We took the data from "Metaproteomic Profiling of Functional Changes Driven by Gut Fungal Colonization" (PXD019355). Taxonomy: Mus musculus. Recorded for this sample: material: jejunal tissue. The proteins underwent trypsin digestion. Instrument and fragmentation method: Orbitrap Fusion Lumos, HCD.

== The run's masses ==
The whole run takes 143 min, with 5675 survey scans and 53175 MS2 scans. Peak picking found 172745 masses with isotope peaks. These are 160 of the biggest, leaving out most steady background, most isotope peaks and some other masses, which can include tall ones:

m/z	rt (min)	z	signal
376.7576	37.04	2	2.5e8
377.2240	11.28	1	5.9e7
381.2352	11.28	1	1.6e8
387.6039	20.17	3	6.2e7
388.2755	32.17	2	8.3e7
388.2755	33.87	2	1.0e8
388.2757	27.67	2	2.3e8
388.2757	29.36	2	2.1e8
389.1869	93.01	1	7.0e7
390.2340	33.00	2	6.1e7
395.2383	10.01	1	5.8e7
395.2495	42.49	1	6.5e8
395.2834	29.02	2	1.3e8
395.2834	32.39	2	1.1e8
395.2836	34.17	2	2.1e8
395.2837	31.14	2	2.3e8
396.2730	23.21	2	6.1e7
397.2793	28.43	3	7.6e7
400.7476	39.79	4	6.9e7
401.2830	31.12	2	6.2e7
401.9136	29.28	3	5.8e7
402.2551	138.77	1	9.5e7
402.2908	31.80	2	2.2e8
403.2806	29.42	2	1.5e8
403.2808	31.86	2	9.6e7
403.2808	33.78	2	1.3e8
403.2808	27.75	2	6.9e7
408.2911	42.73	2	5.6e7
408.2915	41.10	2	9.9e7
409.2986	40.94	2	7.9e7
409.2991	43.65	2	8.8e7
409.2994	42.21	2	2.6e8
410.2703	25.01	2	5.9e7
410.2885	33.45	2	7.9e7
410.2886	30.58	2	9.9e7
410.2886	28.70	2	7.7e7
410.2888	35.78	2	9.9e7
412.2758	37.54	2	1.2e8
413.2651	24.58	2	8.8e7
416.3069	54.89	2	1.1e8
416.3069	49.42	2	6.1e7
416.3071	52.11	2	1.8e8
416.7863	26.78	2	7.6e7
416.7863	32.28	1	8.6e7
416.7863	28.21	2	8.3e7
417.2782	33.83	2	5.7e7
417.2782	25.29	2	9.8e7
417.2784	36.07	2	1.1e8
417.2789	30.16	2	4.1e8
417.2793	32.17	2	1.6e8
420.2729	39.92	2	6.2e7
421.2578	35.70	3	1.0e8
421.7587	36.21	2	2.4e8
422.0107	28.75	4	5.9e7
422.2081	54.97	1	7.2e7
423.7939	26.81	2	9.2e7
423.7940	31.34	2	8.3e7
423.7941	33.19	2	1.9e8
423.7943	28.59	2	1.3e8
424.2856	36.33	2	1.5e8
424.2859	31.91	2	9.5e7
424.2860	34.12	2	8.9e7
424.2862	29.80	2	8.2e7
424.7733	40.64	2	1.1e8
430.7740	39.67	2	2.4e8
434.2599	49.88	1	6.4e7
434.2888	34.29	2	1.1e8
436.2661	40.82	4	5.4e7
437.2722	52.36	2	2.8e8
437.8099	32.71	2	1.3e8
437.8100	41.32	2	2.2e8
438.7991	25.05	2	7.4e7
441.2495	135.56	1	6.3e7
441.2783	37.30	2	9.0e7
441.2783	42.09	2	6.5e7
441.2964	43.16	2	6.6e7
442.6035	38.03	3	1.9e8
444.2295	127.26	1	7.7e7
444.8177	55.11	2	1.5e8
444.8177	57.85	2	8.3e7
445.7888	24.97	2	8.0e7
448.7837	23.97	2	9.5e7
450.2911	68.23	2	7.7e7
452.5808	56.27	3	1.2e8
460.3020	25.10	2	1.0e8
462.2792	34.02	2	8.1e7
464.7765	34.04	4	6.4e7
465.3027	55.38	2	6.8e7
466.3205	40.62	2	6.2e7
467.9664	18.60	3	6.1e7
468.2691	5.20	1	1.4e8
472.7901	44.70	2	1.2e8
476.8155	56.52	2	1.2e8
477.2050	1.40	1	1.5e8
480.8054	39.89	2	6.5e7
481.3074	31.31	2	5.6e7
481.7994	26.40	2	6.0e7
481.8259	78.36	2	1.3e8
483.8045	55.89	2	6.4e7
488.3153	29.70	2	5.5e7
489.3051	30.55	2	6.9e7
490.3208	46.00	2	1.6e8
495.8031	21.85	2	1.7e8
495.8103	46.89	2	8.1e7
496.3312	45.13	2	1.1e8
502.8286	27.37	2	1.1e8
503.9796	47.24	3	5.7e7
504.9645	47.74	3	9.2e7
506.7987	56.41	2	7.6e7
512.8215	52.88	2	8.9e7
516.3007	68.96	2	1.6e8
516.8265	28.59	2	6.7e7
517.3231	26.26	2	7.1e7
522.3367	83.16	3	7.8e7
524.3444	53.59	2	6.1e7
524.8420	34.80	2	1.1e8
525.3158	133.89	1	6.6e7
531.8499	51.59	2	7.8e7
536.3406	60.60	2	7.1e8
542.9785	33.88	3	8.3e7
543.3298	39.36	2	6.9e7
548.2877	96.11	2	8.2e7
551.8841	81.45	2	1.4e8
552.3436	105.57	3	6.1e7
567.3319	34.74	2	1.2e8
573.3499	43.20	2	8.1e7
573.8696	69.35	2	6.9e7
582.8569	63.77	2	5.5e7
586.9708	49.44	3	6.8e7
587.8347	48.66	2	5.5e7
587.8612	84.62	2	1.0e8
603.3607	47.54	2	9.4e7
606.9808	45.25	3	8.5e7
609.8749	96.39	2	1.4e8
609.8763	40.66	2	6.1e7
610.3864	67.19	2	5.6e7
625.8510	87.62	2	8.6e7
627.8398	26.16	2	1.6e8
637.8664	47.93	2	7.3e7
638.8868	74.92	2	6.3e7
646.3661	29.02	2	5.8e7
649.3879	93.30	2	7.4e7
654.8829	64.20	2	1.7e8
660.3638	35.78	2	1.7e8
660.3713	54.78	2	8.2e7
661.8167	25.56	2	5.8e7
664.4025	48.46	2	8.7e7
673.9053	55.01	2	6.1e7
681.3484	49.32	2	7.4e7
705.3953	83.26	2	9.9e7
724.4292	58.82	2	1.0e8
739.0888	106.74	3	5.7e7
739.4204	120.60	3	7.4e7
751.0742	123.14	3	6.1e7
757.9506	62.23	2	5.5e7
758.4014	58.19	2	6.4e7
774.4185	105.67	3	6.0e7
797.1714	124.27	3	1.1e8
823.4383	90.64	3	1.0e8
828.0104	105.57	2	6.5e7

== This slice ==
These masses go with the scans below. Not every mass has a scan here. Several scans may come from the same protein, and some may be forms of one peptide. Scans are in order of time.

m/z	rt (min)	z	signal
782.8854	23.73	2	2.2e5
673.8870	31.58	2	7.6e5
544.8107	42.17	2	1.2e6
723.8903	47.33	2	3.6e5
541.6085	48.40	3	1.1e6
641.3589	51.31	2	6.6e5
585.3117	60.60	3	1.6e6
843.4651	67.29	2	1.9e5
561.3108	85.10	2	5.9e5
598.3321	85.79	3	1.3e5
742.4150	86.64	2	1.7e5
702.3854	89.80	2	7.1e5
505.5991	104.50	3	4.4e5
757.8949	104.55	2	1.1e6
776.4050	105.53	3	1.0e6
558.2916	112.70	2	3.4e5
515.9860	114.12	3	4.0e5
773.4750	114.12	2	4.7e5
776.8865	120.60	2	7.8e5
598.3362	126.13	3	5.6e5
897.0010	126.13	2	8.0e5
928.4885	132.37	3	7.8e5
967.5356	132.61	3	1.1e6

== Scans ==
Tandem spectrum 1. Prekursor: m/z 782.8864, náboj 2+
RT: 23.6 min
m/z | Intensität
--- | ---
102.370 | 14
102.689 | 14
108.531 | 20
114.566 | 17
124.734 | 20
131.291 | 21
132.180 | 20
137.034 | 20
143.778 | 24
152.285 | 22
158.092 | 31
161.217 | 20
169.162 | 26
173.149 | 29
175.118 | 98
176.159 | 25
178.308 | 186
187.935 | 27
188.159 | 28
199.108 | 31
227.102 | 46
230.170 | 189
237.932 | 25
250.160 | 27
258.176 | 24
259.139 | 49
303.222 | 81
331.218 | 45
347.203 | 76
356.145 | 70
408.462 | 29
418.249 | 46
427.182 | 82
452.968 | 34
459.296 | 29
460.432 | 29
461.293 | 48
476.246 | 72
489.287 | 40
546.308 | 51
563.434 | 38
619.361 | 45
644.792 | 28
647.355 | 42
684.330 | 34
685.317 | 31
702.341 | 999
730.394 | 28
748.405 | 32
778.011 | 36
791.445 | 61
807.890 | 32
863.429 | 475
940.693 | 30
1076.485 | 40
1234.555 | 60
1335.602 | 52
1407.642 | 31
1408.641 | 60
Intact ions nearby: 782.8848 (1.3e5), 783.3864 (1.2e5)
Ranking: {"[TMT6plex]-TSAGTTDPEEATR": "firm"}
Protein: Ensconsin (Map7, O88735)
Peaks accounted for:
158.092 y1-NH3
175.118 y1
199.108 internal PE-CO
227.102 internal PE
230.170 cleaved tag
259.139 y2-NH3
303.222 a1
331.218 b1
347.203 y3
356.145 internal PEE
418.249 b2
427.182 internal PEEA
461.293 a3
476.246 y4
489.287 b3
546.308 b4
619.361 a5
647.355 b5
684.330 y6-H2O
685.317 y6-NH3
702.341 y6
730.394 b6-H2O
748.405 b6
863.429 b7
1076.485 y10
1234.555 y12

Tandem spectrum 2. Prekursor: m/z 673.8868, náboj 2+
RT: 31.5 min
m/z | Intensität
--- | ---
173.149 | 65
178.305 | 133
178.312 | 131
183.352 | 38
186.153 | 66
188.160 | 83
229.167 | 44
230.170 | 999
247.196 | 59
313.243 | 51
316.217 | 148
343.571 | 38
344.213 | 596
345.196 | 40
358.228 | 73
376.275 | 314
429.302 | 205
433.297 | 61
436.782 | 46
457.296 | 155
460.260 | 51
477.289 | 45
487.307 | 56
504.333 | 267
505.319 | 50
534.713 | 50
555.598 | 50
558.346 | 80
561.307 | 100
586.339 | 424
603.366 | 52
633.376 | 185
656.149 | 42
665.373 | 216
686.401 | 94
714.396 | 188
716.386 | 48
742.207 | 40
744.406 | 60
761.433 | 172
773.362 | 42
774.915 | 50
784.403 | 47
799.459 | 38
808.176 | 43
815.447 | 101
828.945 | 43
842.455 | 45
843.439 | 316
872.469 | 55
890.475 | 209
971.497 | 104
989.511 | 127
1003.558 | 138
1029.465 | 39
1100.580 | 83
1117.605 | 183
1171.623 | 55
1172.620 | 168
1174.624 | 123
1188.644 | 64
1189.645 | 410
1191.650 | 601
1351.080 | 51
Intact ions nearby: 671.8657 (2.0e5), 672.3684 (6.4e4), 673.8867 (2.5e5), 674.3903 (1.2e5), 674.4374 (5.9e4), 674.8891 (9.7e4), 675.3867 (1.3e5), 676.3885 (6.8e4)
Ranking: {"[TMT6plex]-NIEQEQK[TMT6plex]": "firm"}
Protein: Actin-related protein 2 (Actr2, P61161)
Peaks accounted for:
230.170 cleaved tag
316.217 a1
344.213 b1
376.275 y1
429.302 a2
457.296 b2
487.307 y2-NH3
504.333 y2
558.346 a3
586.339 b3
633.376 y3
665.373 p-NH3(2+)
686.401 a4
714.396 b4
744.406 y4-NH3
761.433 y4
815.447 a5
843.439 b5
872.469 y5-H2O
890.475 y5
971.497 b6
1003.558 y6

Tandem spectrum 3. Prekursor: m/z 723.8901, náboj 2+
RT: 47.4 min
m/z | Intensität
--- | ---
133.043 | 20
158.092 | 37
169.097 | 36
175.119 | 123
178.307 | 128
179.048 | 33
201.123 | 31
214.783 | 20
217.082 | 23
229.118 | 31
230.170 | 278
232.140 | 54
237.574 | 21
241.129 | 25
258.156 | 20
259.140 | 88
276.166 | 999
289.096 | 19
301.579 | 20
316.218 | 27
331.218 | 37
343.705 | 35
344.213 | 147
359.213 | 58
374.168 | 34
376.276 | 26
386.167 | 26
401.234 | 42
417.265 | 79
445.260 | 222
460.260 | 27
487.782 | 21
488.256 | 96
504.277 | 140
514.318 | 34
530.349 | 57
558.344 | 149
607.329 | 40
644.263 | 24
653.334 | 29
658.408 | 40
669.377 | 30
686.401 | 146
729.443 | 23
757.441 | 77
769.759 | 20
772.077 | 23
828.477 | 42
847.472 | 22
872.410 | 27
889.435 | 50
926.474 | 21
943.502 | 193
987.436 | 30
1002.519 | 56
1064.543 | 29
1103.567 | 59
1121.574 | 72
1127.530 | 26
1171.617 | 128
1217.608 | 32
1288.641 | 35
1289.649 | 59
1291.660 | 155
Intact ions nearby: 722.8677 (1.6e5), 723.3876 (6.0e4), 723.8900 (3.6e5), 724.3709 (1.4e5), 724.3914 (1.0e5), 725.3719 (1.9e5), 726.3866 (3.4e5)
Ranking: {"[TMT6plex]-NTIQAADIDTR": "firm"}
Protein: Actin-related protein 2 (Actr2, P61161)
Peaks accounted for:
158.092 y1-NH3
175.119 y1
201.123 internal DI-CO
217.082 internal DT
229.118 internal DI
230.170 cleaved tag
258.156 y2-H2O
259.140 y2-NH3
276.166 y2
316.218 a1
344.213 b1
374.168 y3-NH3
386.167 internal QAAD
417.265 a2
445.260 b2
504.277 y4
530.349 a3
558.344 b3
658.408 a4
669.377 b4-NH3
686.401 b4
729.443 a5
757.441 b5
828.477 b6
872.410 y8-NH3
889.435 y8
926.474 b7-NH3
943.502 b7
1002.519 y9
1103.567 y10
1171.617 b9

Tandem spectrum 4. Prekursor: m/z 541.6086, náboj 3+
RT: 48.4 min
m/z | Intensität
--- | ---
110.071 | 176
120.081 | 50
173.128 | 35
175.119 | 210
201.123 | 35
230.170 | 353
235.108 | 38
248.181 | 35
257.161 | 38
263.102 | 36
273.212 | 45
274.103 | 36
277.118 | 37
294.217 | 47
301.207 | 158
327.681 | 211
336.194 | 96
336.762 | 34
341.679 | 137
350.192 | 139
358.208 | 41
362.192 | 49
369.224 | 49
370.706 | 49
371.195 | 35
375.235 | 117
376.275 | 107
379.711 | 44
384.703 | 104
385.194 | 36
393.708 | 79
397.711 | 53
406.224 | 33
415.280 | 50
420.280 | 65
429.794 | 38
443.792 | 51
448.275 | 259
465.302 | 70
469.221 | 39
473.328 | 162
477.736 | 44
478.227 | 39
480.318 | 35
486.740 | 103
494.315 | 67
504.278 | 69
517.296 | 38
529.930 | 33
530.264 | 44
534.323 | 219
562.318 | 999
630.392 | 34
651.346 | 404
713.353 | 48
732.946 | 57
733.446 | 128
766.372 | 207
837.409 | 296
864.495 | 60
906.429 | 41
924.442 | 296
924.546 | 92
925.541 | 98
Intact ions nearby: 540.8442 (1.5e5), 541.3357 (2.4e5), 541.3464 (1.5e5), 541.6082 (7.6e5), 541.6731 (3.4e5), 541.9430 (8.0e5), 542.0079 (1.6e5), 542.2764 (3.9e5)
Ranking: {"[TMT6plex]-AFNHSADFETVR": "firm"}
Protein: Actin-related protein 2 (Actr2, P61161)
Peaks accounted for:
110.071 H immonium
120.081 F immonium
173.128 internal TV-CO
175.119 y1
201.123 internal TV
230.170 cleaved tag
235.108 internal DF-CO
257.161 y2-NH3
263.102 internal DF
273.212 a1
274.103 internal SAD
277.118 internal FE
301.207 b1
341.679 b4-NH3(2+)
350.192 b4(2+)
358.208 y3-NH3
375.235 y3
384.703 b5-H2O(2+)
385.194 b5-NH3(2+)
393.708 b5(2+)
420.280 a2
448.275 b2
477.736 b7-H2O(2+)
478.227 b7-NH3(2+)
486.740 b7(2+)
504.278 y4
534.323 a3
562.318 b3
651.346 y5
766.372 y6
837.409 y7
906.429 y8-H2O
924.442 y8

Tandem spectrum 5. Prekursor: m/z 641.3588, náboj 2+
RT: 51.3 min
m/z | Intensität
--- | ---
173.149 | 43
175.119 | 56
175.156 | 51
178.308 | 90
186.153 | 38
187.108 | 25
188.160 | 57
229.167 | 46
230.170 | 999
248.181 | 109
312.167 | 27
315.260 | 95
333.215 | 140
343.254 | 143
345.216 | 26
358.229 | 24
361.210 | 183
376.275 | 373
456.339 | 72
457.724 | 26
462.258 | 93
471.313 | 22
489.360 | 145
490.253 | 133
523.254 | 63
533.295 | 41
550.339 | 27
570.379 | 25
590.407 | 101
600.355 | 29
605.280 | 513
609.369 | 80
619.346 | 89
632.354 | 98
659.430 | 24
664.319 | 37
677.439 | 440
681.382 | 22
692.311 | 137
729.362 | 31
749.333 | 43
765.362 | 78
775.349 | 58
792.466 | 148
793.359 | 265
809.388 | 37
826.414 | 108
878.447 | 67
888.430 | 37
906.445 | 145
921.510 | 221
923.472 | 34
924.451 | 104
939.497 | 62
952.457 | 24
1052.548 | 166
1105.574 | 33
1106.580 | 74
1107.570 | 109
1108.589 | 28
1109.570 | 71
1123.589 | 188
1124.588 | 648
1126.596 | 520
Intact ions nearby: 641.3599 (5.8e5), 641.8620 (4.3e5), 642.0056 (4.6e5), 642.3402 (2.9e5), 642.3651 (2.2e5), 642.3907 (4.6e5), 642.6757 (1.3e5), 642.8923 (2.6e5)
Ranking: {"[TMT6plex]-MEDSTLK[TMT6plex]": "firm"}
Protein: Sulfotransferase 1 family member D1 (Sult1d1, Q3UZZ6)
Peaks accounted for:
230.170 cleaved tag
333.215 a1
361.210 b1
376.275 y1
462.258 a2
489.360 y2
490.253 b2
590.407 y3
605.280 b3
632.354 p-H2O(2+)
659.430 y4-H2O
664.319 a4
677.439 y4
692.311 b4
765.362 a5
775.349 b5-H2O
792.466 y5
793.359 b5
878.447 a6
888.430 b6-H2O
906.445 b6
921.510 y6

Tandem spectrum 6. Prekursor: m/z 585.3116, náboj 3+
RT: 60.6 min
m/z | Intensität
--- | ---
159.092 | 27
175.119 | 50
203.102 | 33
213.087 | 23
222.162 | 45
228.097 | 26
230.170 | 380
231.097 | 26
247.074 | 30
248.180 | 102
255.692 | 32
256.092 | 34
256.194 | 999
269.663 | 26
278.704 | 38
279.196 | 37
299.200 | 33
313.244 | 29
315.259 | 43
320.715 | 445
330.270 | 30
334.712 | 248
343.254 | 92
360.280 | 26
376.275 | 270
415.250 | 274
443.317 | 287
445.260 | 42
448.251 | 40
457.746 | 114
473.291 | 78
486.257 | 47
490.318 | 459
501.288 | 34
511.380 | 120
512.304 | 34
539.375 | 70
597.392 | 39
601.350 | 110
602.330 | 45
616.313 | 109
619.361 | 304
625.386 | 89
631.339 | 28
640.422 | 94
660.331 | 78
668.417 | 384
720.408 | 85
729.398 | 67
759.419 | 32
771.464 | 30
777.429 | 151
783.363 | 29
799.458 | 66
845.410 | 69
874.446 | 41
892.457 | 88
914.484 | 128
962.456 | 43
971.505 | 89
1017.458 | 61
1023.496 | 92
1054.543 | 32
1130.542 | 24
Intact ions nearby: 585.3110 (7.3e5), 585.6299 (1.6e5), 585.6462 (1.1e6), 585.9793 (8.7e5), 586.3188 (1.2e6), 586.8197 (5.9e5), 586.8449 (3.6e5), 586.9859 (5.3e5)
Ranking: unidentified

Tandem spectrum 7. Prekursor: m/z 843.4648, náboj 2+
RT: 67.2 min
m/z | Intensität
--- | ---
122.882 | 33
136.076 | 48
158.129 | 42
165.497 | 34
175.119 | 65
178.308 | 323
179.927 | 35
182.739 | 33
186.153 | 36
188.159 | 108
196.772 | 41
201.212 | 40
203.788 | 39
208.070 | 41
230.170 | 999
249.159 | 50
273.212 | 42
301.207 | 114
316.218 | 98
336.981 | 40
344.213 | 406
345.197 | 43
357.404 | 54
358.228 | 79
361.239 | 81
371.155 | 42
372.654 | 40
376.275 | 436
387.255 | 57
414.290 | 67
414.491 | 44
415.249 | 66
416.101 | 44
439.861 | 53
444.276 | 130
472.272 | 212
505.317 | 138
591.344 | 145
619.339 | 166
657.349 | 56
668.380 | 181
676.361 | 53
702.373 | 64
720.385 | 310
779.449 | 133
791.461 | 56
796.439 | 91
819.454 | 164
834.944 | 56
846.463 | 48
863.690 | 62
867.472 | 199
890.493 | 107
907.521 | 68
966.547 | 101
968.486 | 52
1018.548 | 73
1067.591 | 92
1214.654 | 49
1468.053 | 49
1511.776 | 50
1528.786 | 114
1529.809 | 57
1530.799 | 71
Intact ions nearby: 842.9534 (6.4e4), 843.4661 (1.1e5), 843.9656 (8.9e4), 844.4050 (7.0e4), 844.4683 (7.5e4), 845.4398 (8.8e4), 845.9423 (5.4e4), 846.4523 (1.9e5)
Ranking: {"[TMT6plex]-NQFTVAQYEK[TMT6plex]": "firm"}
Protein: Sulfotransferase 1 family member D1 (Sult1d1, Q3UZZ6)
Peaks accounted for:
136.076 Y immonium
230.170 cleaved tag
316.218 a1
344.213 b1
376.275 y1
444.276 a2
472.272 b2
505.317 y2
591.344 a3
619.339 b3
668.380 y3
702.373 b4-H2O
720.385 b4
791.461 a5
796.439 y4
819.454 b5
834.944 p-NH3(2+)
867.472 y5
890.493 b6
966.547 y6
1018.548 b7
1067.591 y7
1214.654 y8

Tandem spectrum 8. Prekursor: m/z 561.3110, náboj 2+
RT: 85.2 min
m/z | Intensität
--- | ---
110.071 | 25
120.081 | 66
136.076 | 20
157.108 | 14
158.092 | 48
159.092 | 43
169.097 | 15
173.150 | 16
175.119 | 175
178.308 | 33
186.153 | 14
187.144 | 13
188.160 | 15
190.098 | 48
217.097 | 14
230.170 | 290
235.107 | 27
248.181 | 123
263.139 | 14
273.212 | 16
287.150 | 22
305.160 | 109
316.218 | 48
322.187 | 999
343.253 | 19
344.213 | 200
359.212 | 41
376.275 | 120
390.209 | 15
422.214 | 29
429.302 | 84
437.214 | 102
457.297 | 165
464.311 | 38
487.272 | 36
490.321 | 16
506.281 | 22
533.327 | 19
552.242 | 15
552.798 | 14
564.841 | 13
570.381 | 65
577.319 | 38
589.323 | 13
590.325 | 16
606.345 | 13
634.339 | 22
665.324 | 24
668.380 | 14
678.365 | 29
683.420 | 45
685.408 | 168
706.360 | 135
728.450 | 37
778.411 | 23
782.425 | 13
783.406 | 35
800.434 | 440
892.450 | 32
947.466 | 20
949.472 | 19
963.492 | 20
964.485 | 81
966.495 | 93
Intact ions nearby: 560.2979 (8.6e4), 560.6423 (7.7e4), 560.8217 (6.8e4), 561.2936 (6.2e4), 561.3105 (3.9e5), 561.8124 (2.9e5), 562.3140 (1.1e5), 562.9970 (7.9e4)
Ranking: {"[TMT6plex]-NILDDFR": "firm"}
Protein: Dolichyl-diphosphooligosaccharide--protein glycosyltransferase subunit STT3B (Stt3b, Q3TDQ1)
Peaks accounted for:
120.081 F immonium
157.108 y1-H2O
158.092 y1-NH3
175.119 y1
230.170 cleaved tag
305.160 y2-NH3
316.218 a1
322.187 y2
344.213 b1
429.302 a2
437.214 y3
457.297 b2
552.242 y4
552.798 p-NH3(2+)
570.381 b3
665.324 y5
668.380 b4-NH3
685.408 b4
778.411 y6
782.425 b5-H2O
783.406 b5-NH3
800.434 b5

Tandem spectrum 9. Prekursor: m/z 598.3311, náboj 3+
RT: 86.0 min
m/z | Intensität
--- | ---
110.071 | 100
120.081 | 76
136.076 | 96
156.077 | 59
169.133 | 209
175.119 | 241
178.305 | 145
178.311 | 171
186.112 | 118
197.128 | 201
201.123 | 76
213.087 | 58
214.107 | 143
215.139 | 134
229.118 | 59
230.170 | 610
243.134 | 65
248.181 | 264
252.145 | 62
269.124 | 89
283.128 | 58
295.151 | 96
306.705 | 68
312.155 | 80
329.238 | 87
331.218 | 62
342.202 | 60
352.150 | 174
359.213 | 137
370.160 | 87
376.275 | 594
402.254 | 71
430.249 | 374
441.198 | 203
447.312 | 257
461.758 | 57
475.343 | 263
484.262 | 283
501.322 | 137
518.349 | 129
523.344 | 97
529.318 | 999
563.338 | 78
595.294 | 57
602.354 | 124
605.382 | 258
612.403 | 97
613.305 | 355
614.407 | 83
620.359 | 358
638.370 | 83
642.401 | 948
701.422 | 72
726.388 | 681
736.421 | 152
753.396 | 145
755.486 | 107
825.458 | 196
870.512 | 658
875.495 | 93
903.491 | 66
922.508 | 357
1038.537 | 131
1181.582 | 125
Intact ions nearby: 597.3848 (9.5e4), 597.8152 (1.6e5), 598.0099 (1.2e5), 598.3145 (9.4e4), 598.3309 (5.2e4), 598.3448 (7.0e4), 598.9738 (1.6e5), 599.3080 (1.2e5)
Ranking: {"[TMT6plex]-VSFGPWYDHVK[TMT6plex]": "firm"}
Protein: Sulfotransferase 1 family member D1 (Sult1d1, Q3UZZ6)
Peaks accounted for:
110.071 H immonium
120.081 F immonium
136.076 Y immonium
230.170 cleaved tag
306.705 y3(2+)
329.238 b1
376.275 y1
475.343 y2
563.338 b3
602.354 b4-H2O
612.403 y3
620.359 b4
875.495 a6
903.491 b6
1181.582 b8

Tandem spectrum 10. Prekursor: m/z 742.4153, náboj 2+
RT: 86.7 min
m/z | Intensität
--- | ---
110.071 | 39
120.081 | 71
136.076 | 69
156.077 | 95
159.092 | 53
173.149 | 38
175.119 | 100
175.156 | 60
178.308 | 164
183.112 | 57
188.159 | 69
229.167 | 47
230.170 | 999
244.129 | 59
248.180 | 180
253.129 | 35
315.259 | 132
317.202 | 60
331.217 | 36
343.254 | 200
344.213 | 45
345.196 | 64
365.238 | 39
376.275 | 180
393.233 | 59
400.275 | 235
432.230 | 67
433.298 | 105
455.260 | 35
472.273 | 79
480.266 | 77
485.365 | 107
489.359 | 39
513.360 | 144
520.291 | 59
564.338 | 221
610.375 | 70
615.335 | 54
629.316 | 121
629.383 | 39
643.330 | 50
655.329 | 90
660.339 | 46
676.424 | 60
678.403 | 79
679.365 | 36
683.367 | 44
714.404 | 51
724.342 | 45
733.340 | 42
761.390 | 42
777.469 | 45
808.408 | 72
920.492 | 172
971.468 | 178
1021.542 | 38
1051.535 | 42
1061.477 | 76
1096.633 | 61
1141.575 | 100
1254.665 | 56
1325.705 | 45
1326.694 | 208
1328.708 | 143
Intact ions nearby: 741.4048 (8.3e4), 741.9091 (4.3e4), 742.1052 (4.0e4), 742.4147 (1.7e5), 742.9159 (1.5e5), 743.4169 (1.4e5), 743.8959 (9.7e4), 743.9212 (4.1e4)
Ranking: {"[TMT6plex]-LGIYEDMGK[TMT6plex]": "firm"}
Protein: Alpha-N-acetylgalactosaminidase (Naga, Q9QWR8)
Peaks accounted for:
136.076 Y immonium
230.170 cleaved tag
315.259 a1
343.254 b1
376.275 y1
400.275 b2
433.298 y2
485.365 a3
513.360 b3
564.338 y3
676.424 b4
679.365 y4
808.408 y5
920.492 b6
971.468 y6
1051.535 b7
1141.575 y8

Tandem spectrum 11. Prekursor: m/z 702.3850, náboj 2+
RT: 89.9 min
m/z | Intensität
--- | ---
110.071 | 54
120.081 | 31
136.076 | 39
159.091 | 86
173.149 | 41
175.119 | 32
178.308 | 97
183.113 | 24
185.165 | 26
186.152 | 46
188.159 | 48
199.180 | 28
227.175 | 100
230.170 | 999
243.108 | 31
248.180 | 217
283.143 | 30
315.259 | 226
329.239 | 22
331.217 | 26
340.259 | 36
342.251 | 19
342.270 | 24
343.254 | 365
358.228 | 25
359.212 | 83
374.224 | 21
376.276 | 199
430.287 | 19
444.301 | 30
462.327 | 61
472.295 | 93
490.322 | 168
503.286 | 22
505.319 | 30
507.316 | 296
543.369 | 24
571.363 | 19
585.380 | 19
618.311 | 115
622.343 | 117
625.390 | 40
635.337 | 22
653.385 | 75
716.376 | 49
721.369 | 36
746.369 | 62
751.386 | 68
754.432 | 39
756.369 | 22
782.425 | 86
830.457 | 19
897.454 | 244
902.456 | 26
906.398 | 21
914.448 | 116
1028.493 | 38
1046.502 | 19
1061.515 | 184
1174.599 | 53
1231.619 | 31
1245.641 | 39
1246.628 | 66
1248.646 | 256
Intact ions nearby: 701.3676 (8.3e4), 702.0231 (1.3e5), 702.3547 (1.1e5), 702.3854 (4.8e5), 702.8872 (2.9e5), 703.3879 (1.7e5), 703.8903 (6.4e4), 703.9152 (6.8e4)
Ranking: {"[TMT6plex]-LFYEDMK[TMT6plex]": "firm"}
Protein: Sulfotransferase 1 family member D1 (Sult1d1, Q3UZZ6) (or a close relative)
Peaks accounted for:
120.081 F immonium
136.076 Y immonium
230.170 cleaved tag
315.259 a1
343.254 b1
376.276 y1
462.327 a2
490.322 b2
507.316 y2
622.343 y3
625.390 a3
653.385 b3
751.386 y4
754.432 a4
782.425 b4
897.454 b5
914.448 y5
1028.493 b6
1061.515 y6

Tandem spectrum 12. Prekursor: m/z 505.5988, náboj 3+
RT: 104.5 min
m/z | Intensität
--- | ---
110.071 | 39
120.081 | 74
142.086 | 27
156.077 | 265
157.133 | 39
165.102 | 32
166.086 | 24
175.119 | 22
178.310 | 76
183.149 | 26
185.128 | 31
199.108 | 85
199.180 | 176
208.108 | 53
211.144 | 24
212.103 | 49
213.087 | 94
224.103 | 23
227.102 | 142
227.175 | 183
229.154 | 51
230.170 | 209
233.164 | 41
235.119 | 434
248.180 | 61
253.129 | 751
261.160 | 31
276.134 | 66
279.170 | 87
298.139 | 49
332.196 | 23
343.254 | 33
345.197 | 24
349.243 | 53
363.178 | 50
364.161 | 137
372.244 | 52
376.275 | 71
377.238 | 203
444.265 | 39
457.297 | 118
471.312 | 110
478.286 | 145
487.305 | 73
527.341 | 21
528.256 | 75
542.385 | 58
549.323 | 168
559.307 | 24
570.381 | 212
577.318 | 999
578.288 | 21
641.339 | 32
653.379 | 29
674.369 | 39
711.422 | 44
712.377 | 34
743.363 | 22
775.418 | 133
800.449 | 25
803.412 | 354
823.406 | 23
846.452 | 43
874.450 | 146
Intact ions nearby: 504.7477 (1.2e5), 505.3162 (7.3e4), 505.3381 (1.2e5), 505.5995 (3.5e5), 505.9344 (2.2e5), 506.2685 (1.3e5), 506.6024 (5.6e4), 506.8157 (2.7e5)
Ranking: {"[TMT6plex]-FEAPEALFQPH": "firm"}
Protein: Actin-related protein 2 (Actr2, P61161)
Peaks accounted for:
110.071 H immonium
120.081 F immonium
156.077 y1
157.133 internal AL-CO
185.128 internal AL
199.108 internal PE-CO
227.102 internal PE
230.170 cleaved tag
233.164 internal LF-CO
235.119 y2-H2O
253.129 y2
261.160 internal LF
276.134 internal FQ
298.139 internal EAP
332.196 internal ALF
349.243 a1
363.178 y3-H2O
364.161 y3-NH3
377.238 b1
478.286 a2
528.256 y4
549.323 a3
559.307 b3-H2O
577.318 b3
641.339 y5
674.369 b4
712.377 y6
775.418 a5
803.412 b5
823.406 y7-H2O
846.452 a6
874.450 b6

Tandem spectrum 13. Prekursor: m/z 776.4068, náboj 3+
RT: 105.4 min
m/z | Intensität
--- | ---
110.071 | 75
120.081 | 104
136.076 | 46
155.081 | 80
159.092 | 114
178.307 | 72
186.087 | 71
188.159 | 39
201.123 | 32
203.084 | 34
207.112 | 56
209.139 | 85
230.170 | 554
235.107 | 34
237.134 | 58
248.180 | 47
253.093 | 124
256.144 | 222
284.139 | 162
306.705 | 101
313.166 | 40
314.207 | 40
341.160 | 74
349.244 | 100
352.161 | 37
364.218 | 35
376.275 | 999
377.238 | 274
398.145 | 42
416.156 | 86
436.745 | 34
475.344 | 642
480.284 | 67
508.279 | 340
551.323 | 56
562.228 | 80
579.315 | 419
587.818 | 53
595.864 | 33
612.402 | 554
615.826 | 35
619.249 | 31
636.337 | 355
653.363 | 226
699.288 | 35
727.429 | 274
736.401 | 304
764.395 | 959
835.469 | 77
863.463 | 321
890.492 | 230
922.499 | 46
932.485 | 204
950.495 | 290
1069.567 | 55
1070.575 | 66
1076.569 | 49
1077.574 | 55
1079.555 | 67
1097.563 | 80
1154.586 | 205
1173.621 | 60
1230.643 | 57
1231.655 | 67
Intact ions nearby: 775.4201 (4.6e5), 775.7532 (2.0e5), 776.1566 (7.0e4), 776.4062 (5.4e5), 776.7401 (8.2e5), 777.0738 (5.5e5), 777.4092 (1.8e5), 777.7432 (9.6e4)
Compared with scan 9, this peptide measures about 534.23 Da heavier. The peaks in common include that scan's y1, y2, y3 and y3(2+). Shifted by that mass: scan 9's b1 to 863.463 (b6 here), b3 to 1097.563 (b8 here), b4 to 1154.586 (b9 here).
Ranking: {"[TMT6plex]-FMAGQVSFGPWYDHVK[TMT6plex]": "firm"}
Protein: Sulfotransferase 1 family member D1 (Sult1d1, Q3UZZ6)
Peaks accounted for:
110.071 H immonium
120.081 F immonium
136.076 Y immonium
155.081 internal GP
159.092 W immonium
186.087 internal GQ
203.084 internal MA
207.112 internal SF-CO
209.139 internal HV-CO
230.170 cleaved tag
235.107 internal SF
237.134 internal HV
253.093 internal DH
256.144 internal PW-CO
284.139 internal PW
306.705 y3(2+)
341.160 internal GPW
349.244 a1
352.161 internal DHV
364.218 y4(2+)
376.275 y1
377.238 b1
416.156 internal YDH
436.745 y5-H2O(2+)
475.344 y2
480.284 a2
508.279 b2
551.323 a3
562.228 internal PWYD
579.315 b3
612.402 y3
615.826 y8(2+)
636.337 b4
699.288 internal PWYDH
727.429 y4
736.401 a5
764.395 b5
835.469 a6
863.463 b6
890.492 y5
922.499 a7
932.485 b7-H2O
950.495 b7
1069.567 a8
1070.575 a8 isotope
1076.569 y6
1077.574 y6 isotope
1079.555 b8-H2O
1097.563 b8
1154.586 b9
1173.621 y7
1230.643 y8
1231.655 y8 isotope

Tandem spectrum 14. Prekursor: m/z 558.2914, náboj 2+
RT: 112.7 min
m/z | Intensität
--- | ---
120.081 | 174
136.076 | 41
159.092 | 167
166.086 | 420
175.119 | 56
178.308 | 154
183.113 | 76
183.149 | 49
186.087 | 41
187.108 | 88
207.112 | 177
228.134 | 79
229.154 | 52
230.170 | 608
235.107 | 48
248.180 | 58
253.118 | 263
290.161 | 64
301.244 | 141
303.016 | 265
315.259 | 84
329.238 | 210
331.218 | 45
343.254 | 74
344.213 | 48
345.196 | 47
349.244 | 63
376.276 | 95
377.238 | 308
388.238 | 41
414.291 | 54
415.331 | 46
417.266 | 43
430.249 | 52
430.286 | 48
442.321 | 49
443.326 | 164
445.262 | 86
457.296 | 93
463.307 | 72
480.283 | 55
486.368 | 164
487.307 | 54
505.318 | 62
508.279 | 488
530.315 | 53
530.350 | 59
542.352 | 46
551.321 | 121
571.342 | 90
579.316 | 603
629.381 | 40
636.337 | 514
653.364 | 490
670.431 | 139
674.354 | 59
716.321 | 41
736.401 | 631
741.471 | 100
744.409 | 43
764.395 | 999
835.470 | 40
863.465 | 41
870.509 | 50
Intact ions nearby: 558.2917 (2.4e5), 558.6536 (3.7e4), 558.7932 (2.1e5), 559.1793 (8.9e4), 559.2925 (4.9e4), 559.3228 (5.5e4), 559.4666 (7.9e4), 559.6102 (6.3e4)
Relative to scan 13, the neutral mass is about 1211.63 Da lighter. Recurring here: that scan's b1, b2, b3, b4, b5 and b6.
Ranking: {"[TMT6plex]-FMAGQVSF": "firm"}
Protein: Sulfotransferase 1 family member D1 (Sult1d1, Q3UZZ6)
Peaks accounted for:
120.081 F immonium
166.086 y1
186.087 internal GQ
187.108 internal VS
228.134 internal QV
230.170 cleaved tag
235.107 y2-H2O
253.118 y2
349.244 a1
377.238 b1
480.283 a2
508.279 b2
551.321 a3
579.316 b3
636.337 b4
736.401 a5
764.395 b5
835.470 a6
863.465 b6

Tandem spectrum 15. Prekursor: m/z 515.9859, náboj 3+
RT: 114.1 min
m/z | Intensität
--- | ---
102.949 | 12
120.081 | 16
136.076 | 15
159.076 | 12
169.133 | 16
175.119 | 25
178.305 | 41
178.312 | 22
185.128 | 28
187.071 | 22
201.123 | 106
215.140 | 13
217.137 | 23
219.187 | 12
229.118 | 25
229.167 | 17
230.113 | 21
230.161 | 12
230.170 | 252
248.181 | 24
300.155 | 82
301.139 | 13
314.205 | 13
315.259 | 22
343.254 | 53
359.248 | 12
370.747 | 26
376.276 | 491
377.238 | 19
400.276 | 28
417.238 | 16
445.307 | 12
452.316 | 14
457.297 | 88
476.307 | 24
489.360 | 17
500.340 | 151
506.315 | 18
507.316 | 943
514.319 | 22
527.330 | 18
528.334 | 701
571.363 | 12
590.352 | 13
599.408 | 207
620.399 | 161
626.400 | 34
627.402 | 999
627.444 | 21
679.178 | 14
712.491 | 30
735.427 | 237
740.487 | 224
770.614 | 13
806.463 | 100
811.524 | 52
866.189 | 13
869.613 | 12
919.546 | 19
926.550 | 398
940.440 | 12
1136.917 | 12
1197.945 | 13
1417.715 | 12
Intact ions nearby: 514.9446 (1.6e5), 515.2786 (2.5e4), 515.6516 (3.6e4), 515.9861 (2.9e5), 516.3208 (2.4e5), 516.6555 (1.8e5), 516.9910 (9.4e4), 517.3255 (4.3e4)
Ranking: {"[TMT6plex]-LGGAVLADIMK[TMT6plex]": "firm"}
Protein: Actin-related protein 2 (Actr2, P61161)
Peaks accounted for:
159.076 internal AD-CO
185.128 internal LA
187.071 internal AD
201.123 internal DI-CO
229.118 internal DI
230.170 cleaved tag
300.155 internal LAD
315.259 a1
343.254 b1
359.248 y1-NH3
376.276 y1
400.276 b2
457.297 b3
500.340 a4
507.316 y2
528.334 b4
599.408 a5
620.399 y3
627.402 b5
712.491 a6
735.427 y4
740.487 b6
806.463 y5
811.524 b7
919.546 y6
926.550 b8

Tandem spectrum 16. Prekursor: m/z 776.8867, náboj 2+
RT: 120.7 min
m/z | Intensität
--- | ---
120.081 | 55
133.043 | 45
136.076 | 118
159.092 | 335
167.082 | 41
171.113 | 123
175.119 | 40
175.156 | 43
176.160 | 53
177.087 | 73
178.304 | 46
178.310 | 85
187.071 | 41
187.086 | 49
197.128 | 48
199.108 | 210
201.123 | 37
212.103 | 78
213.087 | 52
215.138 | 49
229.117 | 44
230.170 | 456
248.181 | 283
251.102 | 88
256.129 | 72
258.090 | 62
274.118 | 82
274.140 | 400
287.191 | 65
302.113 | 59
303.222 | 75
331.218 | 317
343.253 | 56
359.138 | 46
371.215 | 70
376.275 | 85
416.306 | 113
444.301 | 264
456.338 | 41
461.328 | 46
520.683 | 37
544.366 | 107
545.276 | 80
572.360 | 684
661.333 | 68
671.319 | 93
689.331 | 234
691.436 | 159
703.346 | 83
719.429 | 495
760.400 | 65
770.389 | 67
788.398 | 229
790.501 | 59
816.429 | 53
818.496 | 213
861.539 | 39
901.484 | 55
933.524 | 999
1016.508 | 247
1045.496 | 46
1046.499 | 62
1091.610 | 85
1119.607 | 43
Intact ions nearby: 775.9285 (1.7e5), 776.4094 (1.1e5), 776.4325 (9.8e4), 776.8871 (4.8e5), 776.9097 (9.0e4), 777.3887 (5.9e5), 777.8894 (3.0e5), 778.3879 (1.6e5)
Ranking: {"[TMT6plex]-TIQFVDWC[Carbamidomethyl]PTG": "firm"}
Protein: Tubulin alpha-1C chain (Tuba1c, P68373) (or a close relative)
Peaks accounted for:
120.081 F immonium
133.043 C(cam) immonium
159.092 W immonium
171.113 internal PT-CO
177.087 y2
199.108 internal PT
230.170 cleaved tag
256.129 y3-H2O
258.090 internal C[Carbamidomethyl]P
274.118 internal DW-CO
274.140 y3
302.113 internal DW
303.222 a1
331.218 b1
359.138 internal C[Carbamidomethyl]PT
416.306 a2
444.301 b2
544.366 a3
572.360 b3
691.436 a4
719.429 b4
790.501 a5
818.496 b5
933.524 b6
1091.610 a7
1119.607 b7

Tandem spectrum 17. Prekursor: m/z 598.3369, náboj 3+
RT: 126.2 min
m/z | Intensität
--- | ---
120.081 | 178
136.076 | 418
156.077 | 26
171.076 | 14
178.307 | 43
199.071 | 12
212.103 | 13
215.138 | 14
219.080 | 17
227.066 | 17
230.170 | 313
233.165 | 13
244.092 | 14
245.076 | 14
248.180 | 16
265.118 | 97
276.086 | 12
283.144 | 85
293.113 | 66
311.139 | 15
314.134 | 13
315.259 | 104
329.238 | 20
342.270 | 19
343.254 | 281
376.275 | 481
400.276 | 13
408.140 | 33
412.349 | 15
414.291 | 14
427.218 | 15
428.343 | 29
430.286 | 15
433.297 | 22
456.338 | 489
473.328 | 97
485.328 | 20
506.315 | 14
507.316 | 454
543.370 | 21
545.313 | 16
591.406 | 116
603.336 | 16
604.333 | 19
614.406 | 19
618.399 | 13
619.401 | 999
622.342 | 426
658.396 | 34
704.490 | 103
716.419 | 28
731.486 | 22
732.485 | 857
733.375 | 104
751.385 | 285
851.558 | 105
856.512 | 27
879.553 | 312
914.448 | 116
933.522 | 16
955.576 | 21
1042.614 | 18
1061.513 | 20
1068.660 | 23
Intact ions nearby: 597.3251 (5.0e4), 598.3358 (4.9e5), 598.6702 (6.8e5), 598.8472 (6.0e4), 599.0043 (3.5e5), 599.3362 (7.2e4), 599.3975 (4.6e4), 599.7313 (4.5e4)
Compared with scan 11, the neutral mass is about 389.23 Da heavier. Recurring here: that scan's b1, y1, y2, y3, y4, y5 and y6. Shifted by that mass: scan 11's b2 to 879.553 (b5 here), b3 to 1042.614 (b6 here).
Ranking: {"[TMT6plex]-ILYLFYEDMK[TMT6plex]": "firm"}
Protein: Sulfotransferase 1 family member D1 (Sult1d1, Q3UZZ6) (or a close relative)
Peaks accounted for:
120.081 F immonium
136.076 Y immonium
227.066 internal ED-H2O
230.170 cleaved tag
245.076 internal ED
265.118 internal YE-CO
283.144 internal FY-CO
293.113 internal YE
311.139 internal FY
315.259 a1
343.254 b1
376.275 y1
408.140 internal YED
428.343 a2
456.338 b2
507.316 y2
591.406 a3
604.333 y3-H2O
619.401 b3
622.342 y3
704.490 a4
732.485 b4
733.375 y4-H2O
751.385 y4
851.558 a5
879.553 b5
914.448 y5
1042.614 b6
1061.513 y6

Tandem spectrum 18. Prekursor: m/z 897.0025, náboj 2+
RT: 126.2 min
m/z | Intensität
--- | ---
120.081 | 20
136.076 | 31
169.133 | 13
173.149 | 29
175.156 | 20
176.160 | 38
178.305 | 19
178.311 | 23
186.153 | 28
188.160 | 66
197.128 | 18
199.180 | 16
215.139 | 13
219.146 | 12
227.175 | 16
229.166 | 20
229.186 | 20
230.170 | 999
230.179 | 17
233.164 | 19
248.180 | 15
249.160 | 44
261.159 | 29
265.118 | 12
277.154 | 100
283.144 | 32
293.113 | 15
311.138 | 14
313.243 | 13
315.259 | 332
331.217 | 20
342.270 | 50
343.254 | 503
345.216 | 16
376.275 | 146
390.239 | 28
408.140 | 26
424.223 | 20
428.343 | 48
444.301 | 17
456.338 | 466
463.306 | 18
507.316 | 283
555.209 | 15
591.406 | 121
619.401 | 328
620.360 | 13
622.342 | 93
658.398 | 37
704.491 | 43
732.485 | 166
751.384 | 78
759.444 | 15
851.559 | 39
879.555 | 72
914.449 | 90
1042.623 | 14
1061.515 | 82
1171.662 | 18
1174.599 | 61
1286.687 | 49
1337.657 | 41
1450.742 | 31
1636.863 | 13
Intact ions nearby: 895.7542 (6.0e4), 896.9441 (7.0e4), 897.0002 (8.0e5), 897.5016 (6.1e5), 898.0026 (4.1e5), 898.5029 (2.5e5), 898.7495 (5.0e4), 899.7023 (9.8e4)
The same neutral mass as scan 17, in a different charge state and at about the same time. The peaks in common include that scan's b5, b6, y1, y2, y3, y4, y5 and y6.
Ranking: {"[TMT6plex]-ILYLFYEDMK[TMT6plex]": "firm"}
Protein: Sulfotransferase 1 family member D1 (Sult1d1, Q3UZZ6) (or a close relative)
Peaks accounted for:
120.081 F immonium
136.076 Y immonium
230.170 cleaved tag
233.164 internal LF-CO
249.160 internal LY-CO
261.159 internal LF
265.118 internal YE-CO
277.154 internal LY
283.144 internal FY-CO
293.113 internal YE
311.138 internal FY
315.259 a1
343.254 b1
376.275 y1
390.239 internal LYL
408.140 internal YED
424.223 internal YLF
428.343 a2
456.338 b2
507.316 y2
555.209 internal FYED
591.406 a3
619.401 b3
622.342 y3
704.491 a4
732.485 b4
751.384 y4
851.559 a5
879.555 b5
914.449 y5
1042.623 b6
1061.515 y6
1171.662 b7
1174.599 y7
1286.687 b8
1337.657 y8
1450.742 y9

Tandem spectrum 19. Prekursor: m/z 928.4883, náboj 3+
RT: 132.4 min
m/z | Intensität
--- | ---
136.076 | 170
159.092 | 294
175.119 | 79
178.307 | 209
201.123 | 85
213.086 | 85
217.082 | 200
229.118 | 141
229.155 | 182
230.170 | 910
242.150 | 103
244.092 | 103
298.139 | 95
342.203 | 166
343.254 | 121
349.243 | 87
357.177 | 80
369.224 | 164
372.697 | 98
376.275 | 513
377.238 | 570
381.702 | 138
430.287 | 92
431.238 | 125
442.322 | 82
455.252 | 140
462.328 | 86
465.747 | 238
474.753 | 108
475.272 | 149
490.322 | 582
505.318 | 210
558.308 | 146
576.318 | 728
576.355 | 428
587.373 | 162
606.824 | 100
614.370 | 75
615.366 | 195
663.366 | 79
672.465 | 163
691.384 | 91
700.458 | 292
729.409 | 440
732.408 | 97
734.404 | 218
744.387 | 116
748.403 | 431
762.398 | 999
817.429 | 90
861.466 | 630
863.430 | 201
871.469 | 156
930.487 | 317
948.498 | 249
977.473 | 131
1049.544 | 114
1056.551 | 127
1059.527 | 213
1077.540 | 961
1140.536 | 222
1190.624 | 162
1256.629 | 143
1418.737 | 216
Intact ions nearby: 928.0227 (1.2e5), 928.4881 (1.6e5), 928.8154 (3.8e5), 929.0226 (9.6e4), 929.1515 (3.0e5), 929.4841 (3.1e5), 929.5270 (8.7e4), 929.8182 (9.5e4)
Ranking: {"[TMT6plex]-SGTTWVSEILDLIYNNGDAEK[TMT6plex]": "firm"}
Protein: Sulfotransferase 1 family member D1 (Sult1d1, Q3UZZ6)
Peaks accounted for:
136.076 Y immonium
159.092 W immonium
201.123 internal LD-CO
217.082 internal SE
229.118 internal LD
230.170 cleaved tag
244.092 internal GDA
342.203 internal ILD
376.275 y1
475.272 b3
505.318 y2
558.308 b4-H2O
576.318 b4
576.355 y3
691.384 y4
734.404 a5
744.387 b5-H2O
748.403 y5
762.398 b5
861.466 b6
930.487 b7-H2O
948.498 b7
1049.544 a8
1059.527 b8-H2O
1077.540 b8
1190.624 b9
1418.737 b11

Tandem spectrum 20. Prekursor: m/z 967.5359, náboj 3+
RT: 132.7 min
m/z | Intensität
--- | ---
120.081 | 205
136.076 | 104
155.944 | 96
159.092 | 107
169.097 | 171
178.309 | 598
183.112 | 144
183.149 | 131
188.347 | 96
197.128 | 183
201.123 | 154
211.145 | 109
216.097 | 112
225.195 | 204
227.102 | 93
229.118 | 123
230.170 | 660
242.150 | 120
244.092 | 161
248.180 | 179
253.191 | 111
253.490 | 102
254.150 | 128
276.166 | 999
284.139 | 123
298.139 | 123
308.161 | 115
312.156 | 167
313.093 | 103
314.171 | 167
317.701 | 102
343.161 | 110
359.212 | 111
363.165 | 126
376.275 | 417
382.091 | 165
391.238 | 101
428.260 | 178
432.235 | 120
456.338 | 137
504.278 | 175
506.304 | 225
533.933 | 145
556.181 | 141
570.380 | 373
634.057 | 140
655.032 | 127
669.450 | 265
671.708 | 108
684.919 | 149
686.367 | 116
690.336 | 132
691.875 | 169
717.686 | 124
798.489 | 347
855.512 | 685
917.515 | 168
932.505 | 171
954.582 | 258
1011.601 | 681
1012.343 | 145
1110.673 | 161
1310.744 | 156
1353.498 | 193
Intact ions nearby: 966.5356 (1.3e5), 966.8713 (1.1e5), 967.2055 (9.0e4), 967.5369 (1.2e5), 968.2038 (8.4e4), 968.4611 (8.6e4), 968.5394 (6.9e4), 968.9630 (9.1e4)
Ranking: {"[TMT6plex]-LINVEGVGVAELLFNTIQAADIDTR": "firm"}
Protein: Actin-related protein 2 (Actr2, P61161)
Peaks accounted for:
120.081 F immonium
230.170 cleaved tag
276.166 y2
314.171 internal AEL
343.161 internal NVE
363.165 internal FNT
456.338 b2
504.278 y4
570.380 b3
669.450 b4
690.336 y6
798.489 b5
855.512 b6
954.582 b7
1011.601 b8
1110.673 b9
1310.744 b11

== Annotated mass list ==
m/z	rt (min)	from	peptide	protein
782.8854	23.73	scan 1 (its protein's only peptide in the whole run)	[TMT6plex]-TSAGTTDPEEATR	Map7 (rests on one peptide)
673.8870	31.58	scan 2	[TMT6plex]-NIEQEQK[TMT6plex]	Actr2
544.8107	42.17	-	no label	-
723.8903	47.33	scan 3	[TMT6plex]-NTIQAADIDTR	Actr2
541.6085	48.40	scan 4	[TMT6plex]-AFNHSADFETVR	Actr2
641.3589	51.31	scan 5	[TMT6plex]-MEDSTLK[TMT6plex]	Sult1d1
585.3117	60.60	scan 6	no label	-
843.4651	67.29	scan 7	[TMT6plex]-NQFTVAQYEK[TMT6plex]	Sult1d1
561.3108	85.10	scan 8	[TMT6plex]-NILDDFR	Stt3b
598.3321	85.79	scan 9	[TMT6plex]-VSFGPWYDHVK[TMT6plex]	Sult1d1
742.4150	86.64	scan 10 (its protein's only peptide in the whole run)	[TMT6plex]-LGIYEDMGK[TMT6plex]	Naga (rests on one peptide)
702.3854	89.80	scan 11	[TMT6plex]-LFYEDMK[TMT6plex]	Sult1d1 (or a close relative)
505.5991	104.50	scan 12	[TMT6plex]-FEAPEALFQPH	Actr2
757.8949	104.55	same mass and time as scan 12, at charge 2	[TMT6plex]-FEAPEALFQPH	Actr2
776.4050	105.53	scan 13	[TMT6plex]-FMAGQVSFGPWYDHVK[TMT6plex]	Sult1d1
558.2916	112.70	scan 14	[TMT6plex]-FMAGQVSF	Sult1d1
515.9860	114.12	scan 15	[TMT6plex]-LGGAVLADIMK[TMT6plex]	Actr2
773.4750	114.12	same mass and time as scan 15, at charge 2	[TMT6plex]-LGGAVLADIMK[TMT6plex]	Actr2
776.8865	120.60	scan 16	[TMT6plex]-TIQFVDWC[Carbamidomethyl]PTG	Tuba1c (or a close relative)
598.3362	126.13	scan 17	[TMT6plex]-ILYLFYEDMK[TMT6plex]	Sult1d1 (or a close relative)
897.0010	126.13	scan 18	[TMT6plex]-ILYLFYEDMK[TMT6plex]	Sult1d1 (or a close relative)
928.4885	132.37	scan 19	[TMT6plex]-SGTTWVSEILDLIYNNGDAEK[TMT6plex]	Sult1d1
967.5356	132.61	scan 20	[TMT6plex]-LINVEGVGVAELLFNTIQAADIDTR	Actr2

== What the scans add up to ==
- Scans 2, 3, 4, 12, 15 and 20: 6 peptides of Actin-related protein 2 (Actr2, P61161). These scans cover residues 203-214, 226-232, 259-294 and 356-366 of its 394 residues.
- Scans 5, 7, 9, 11, 13, 14, 17, 18 and 19: 8 peptides of Sulfotransferase 1 family member D1 (Sult1d1, Q3UZZ6). These scans cover residues 49-69, 162-177, 188-197, 266-275 and 284-290 of its 295 residues. 2 of the peptides could also come from a close relative.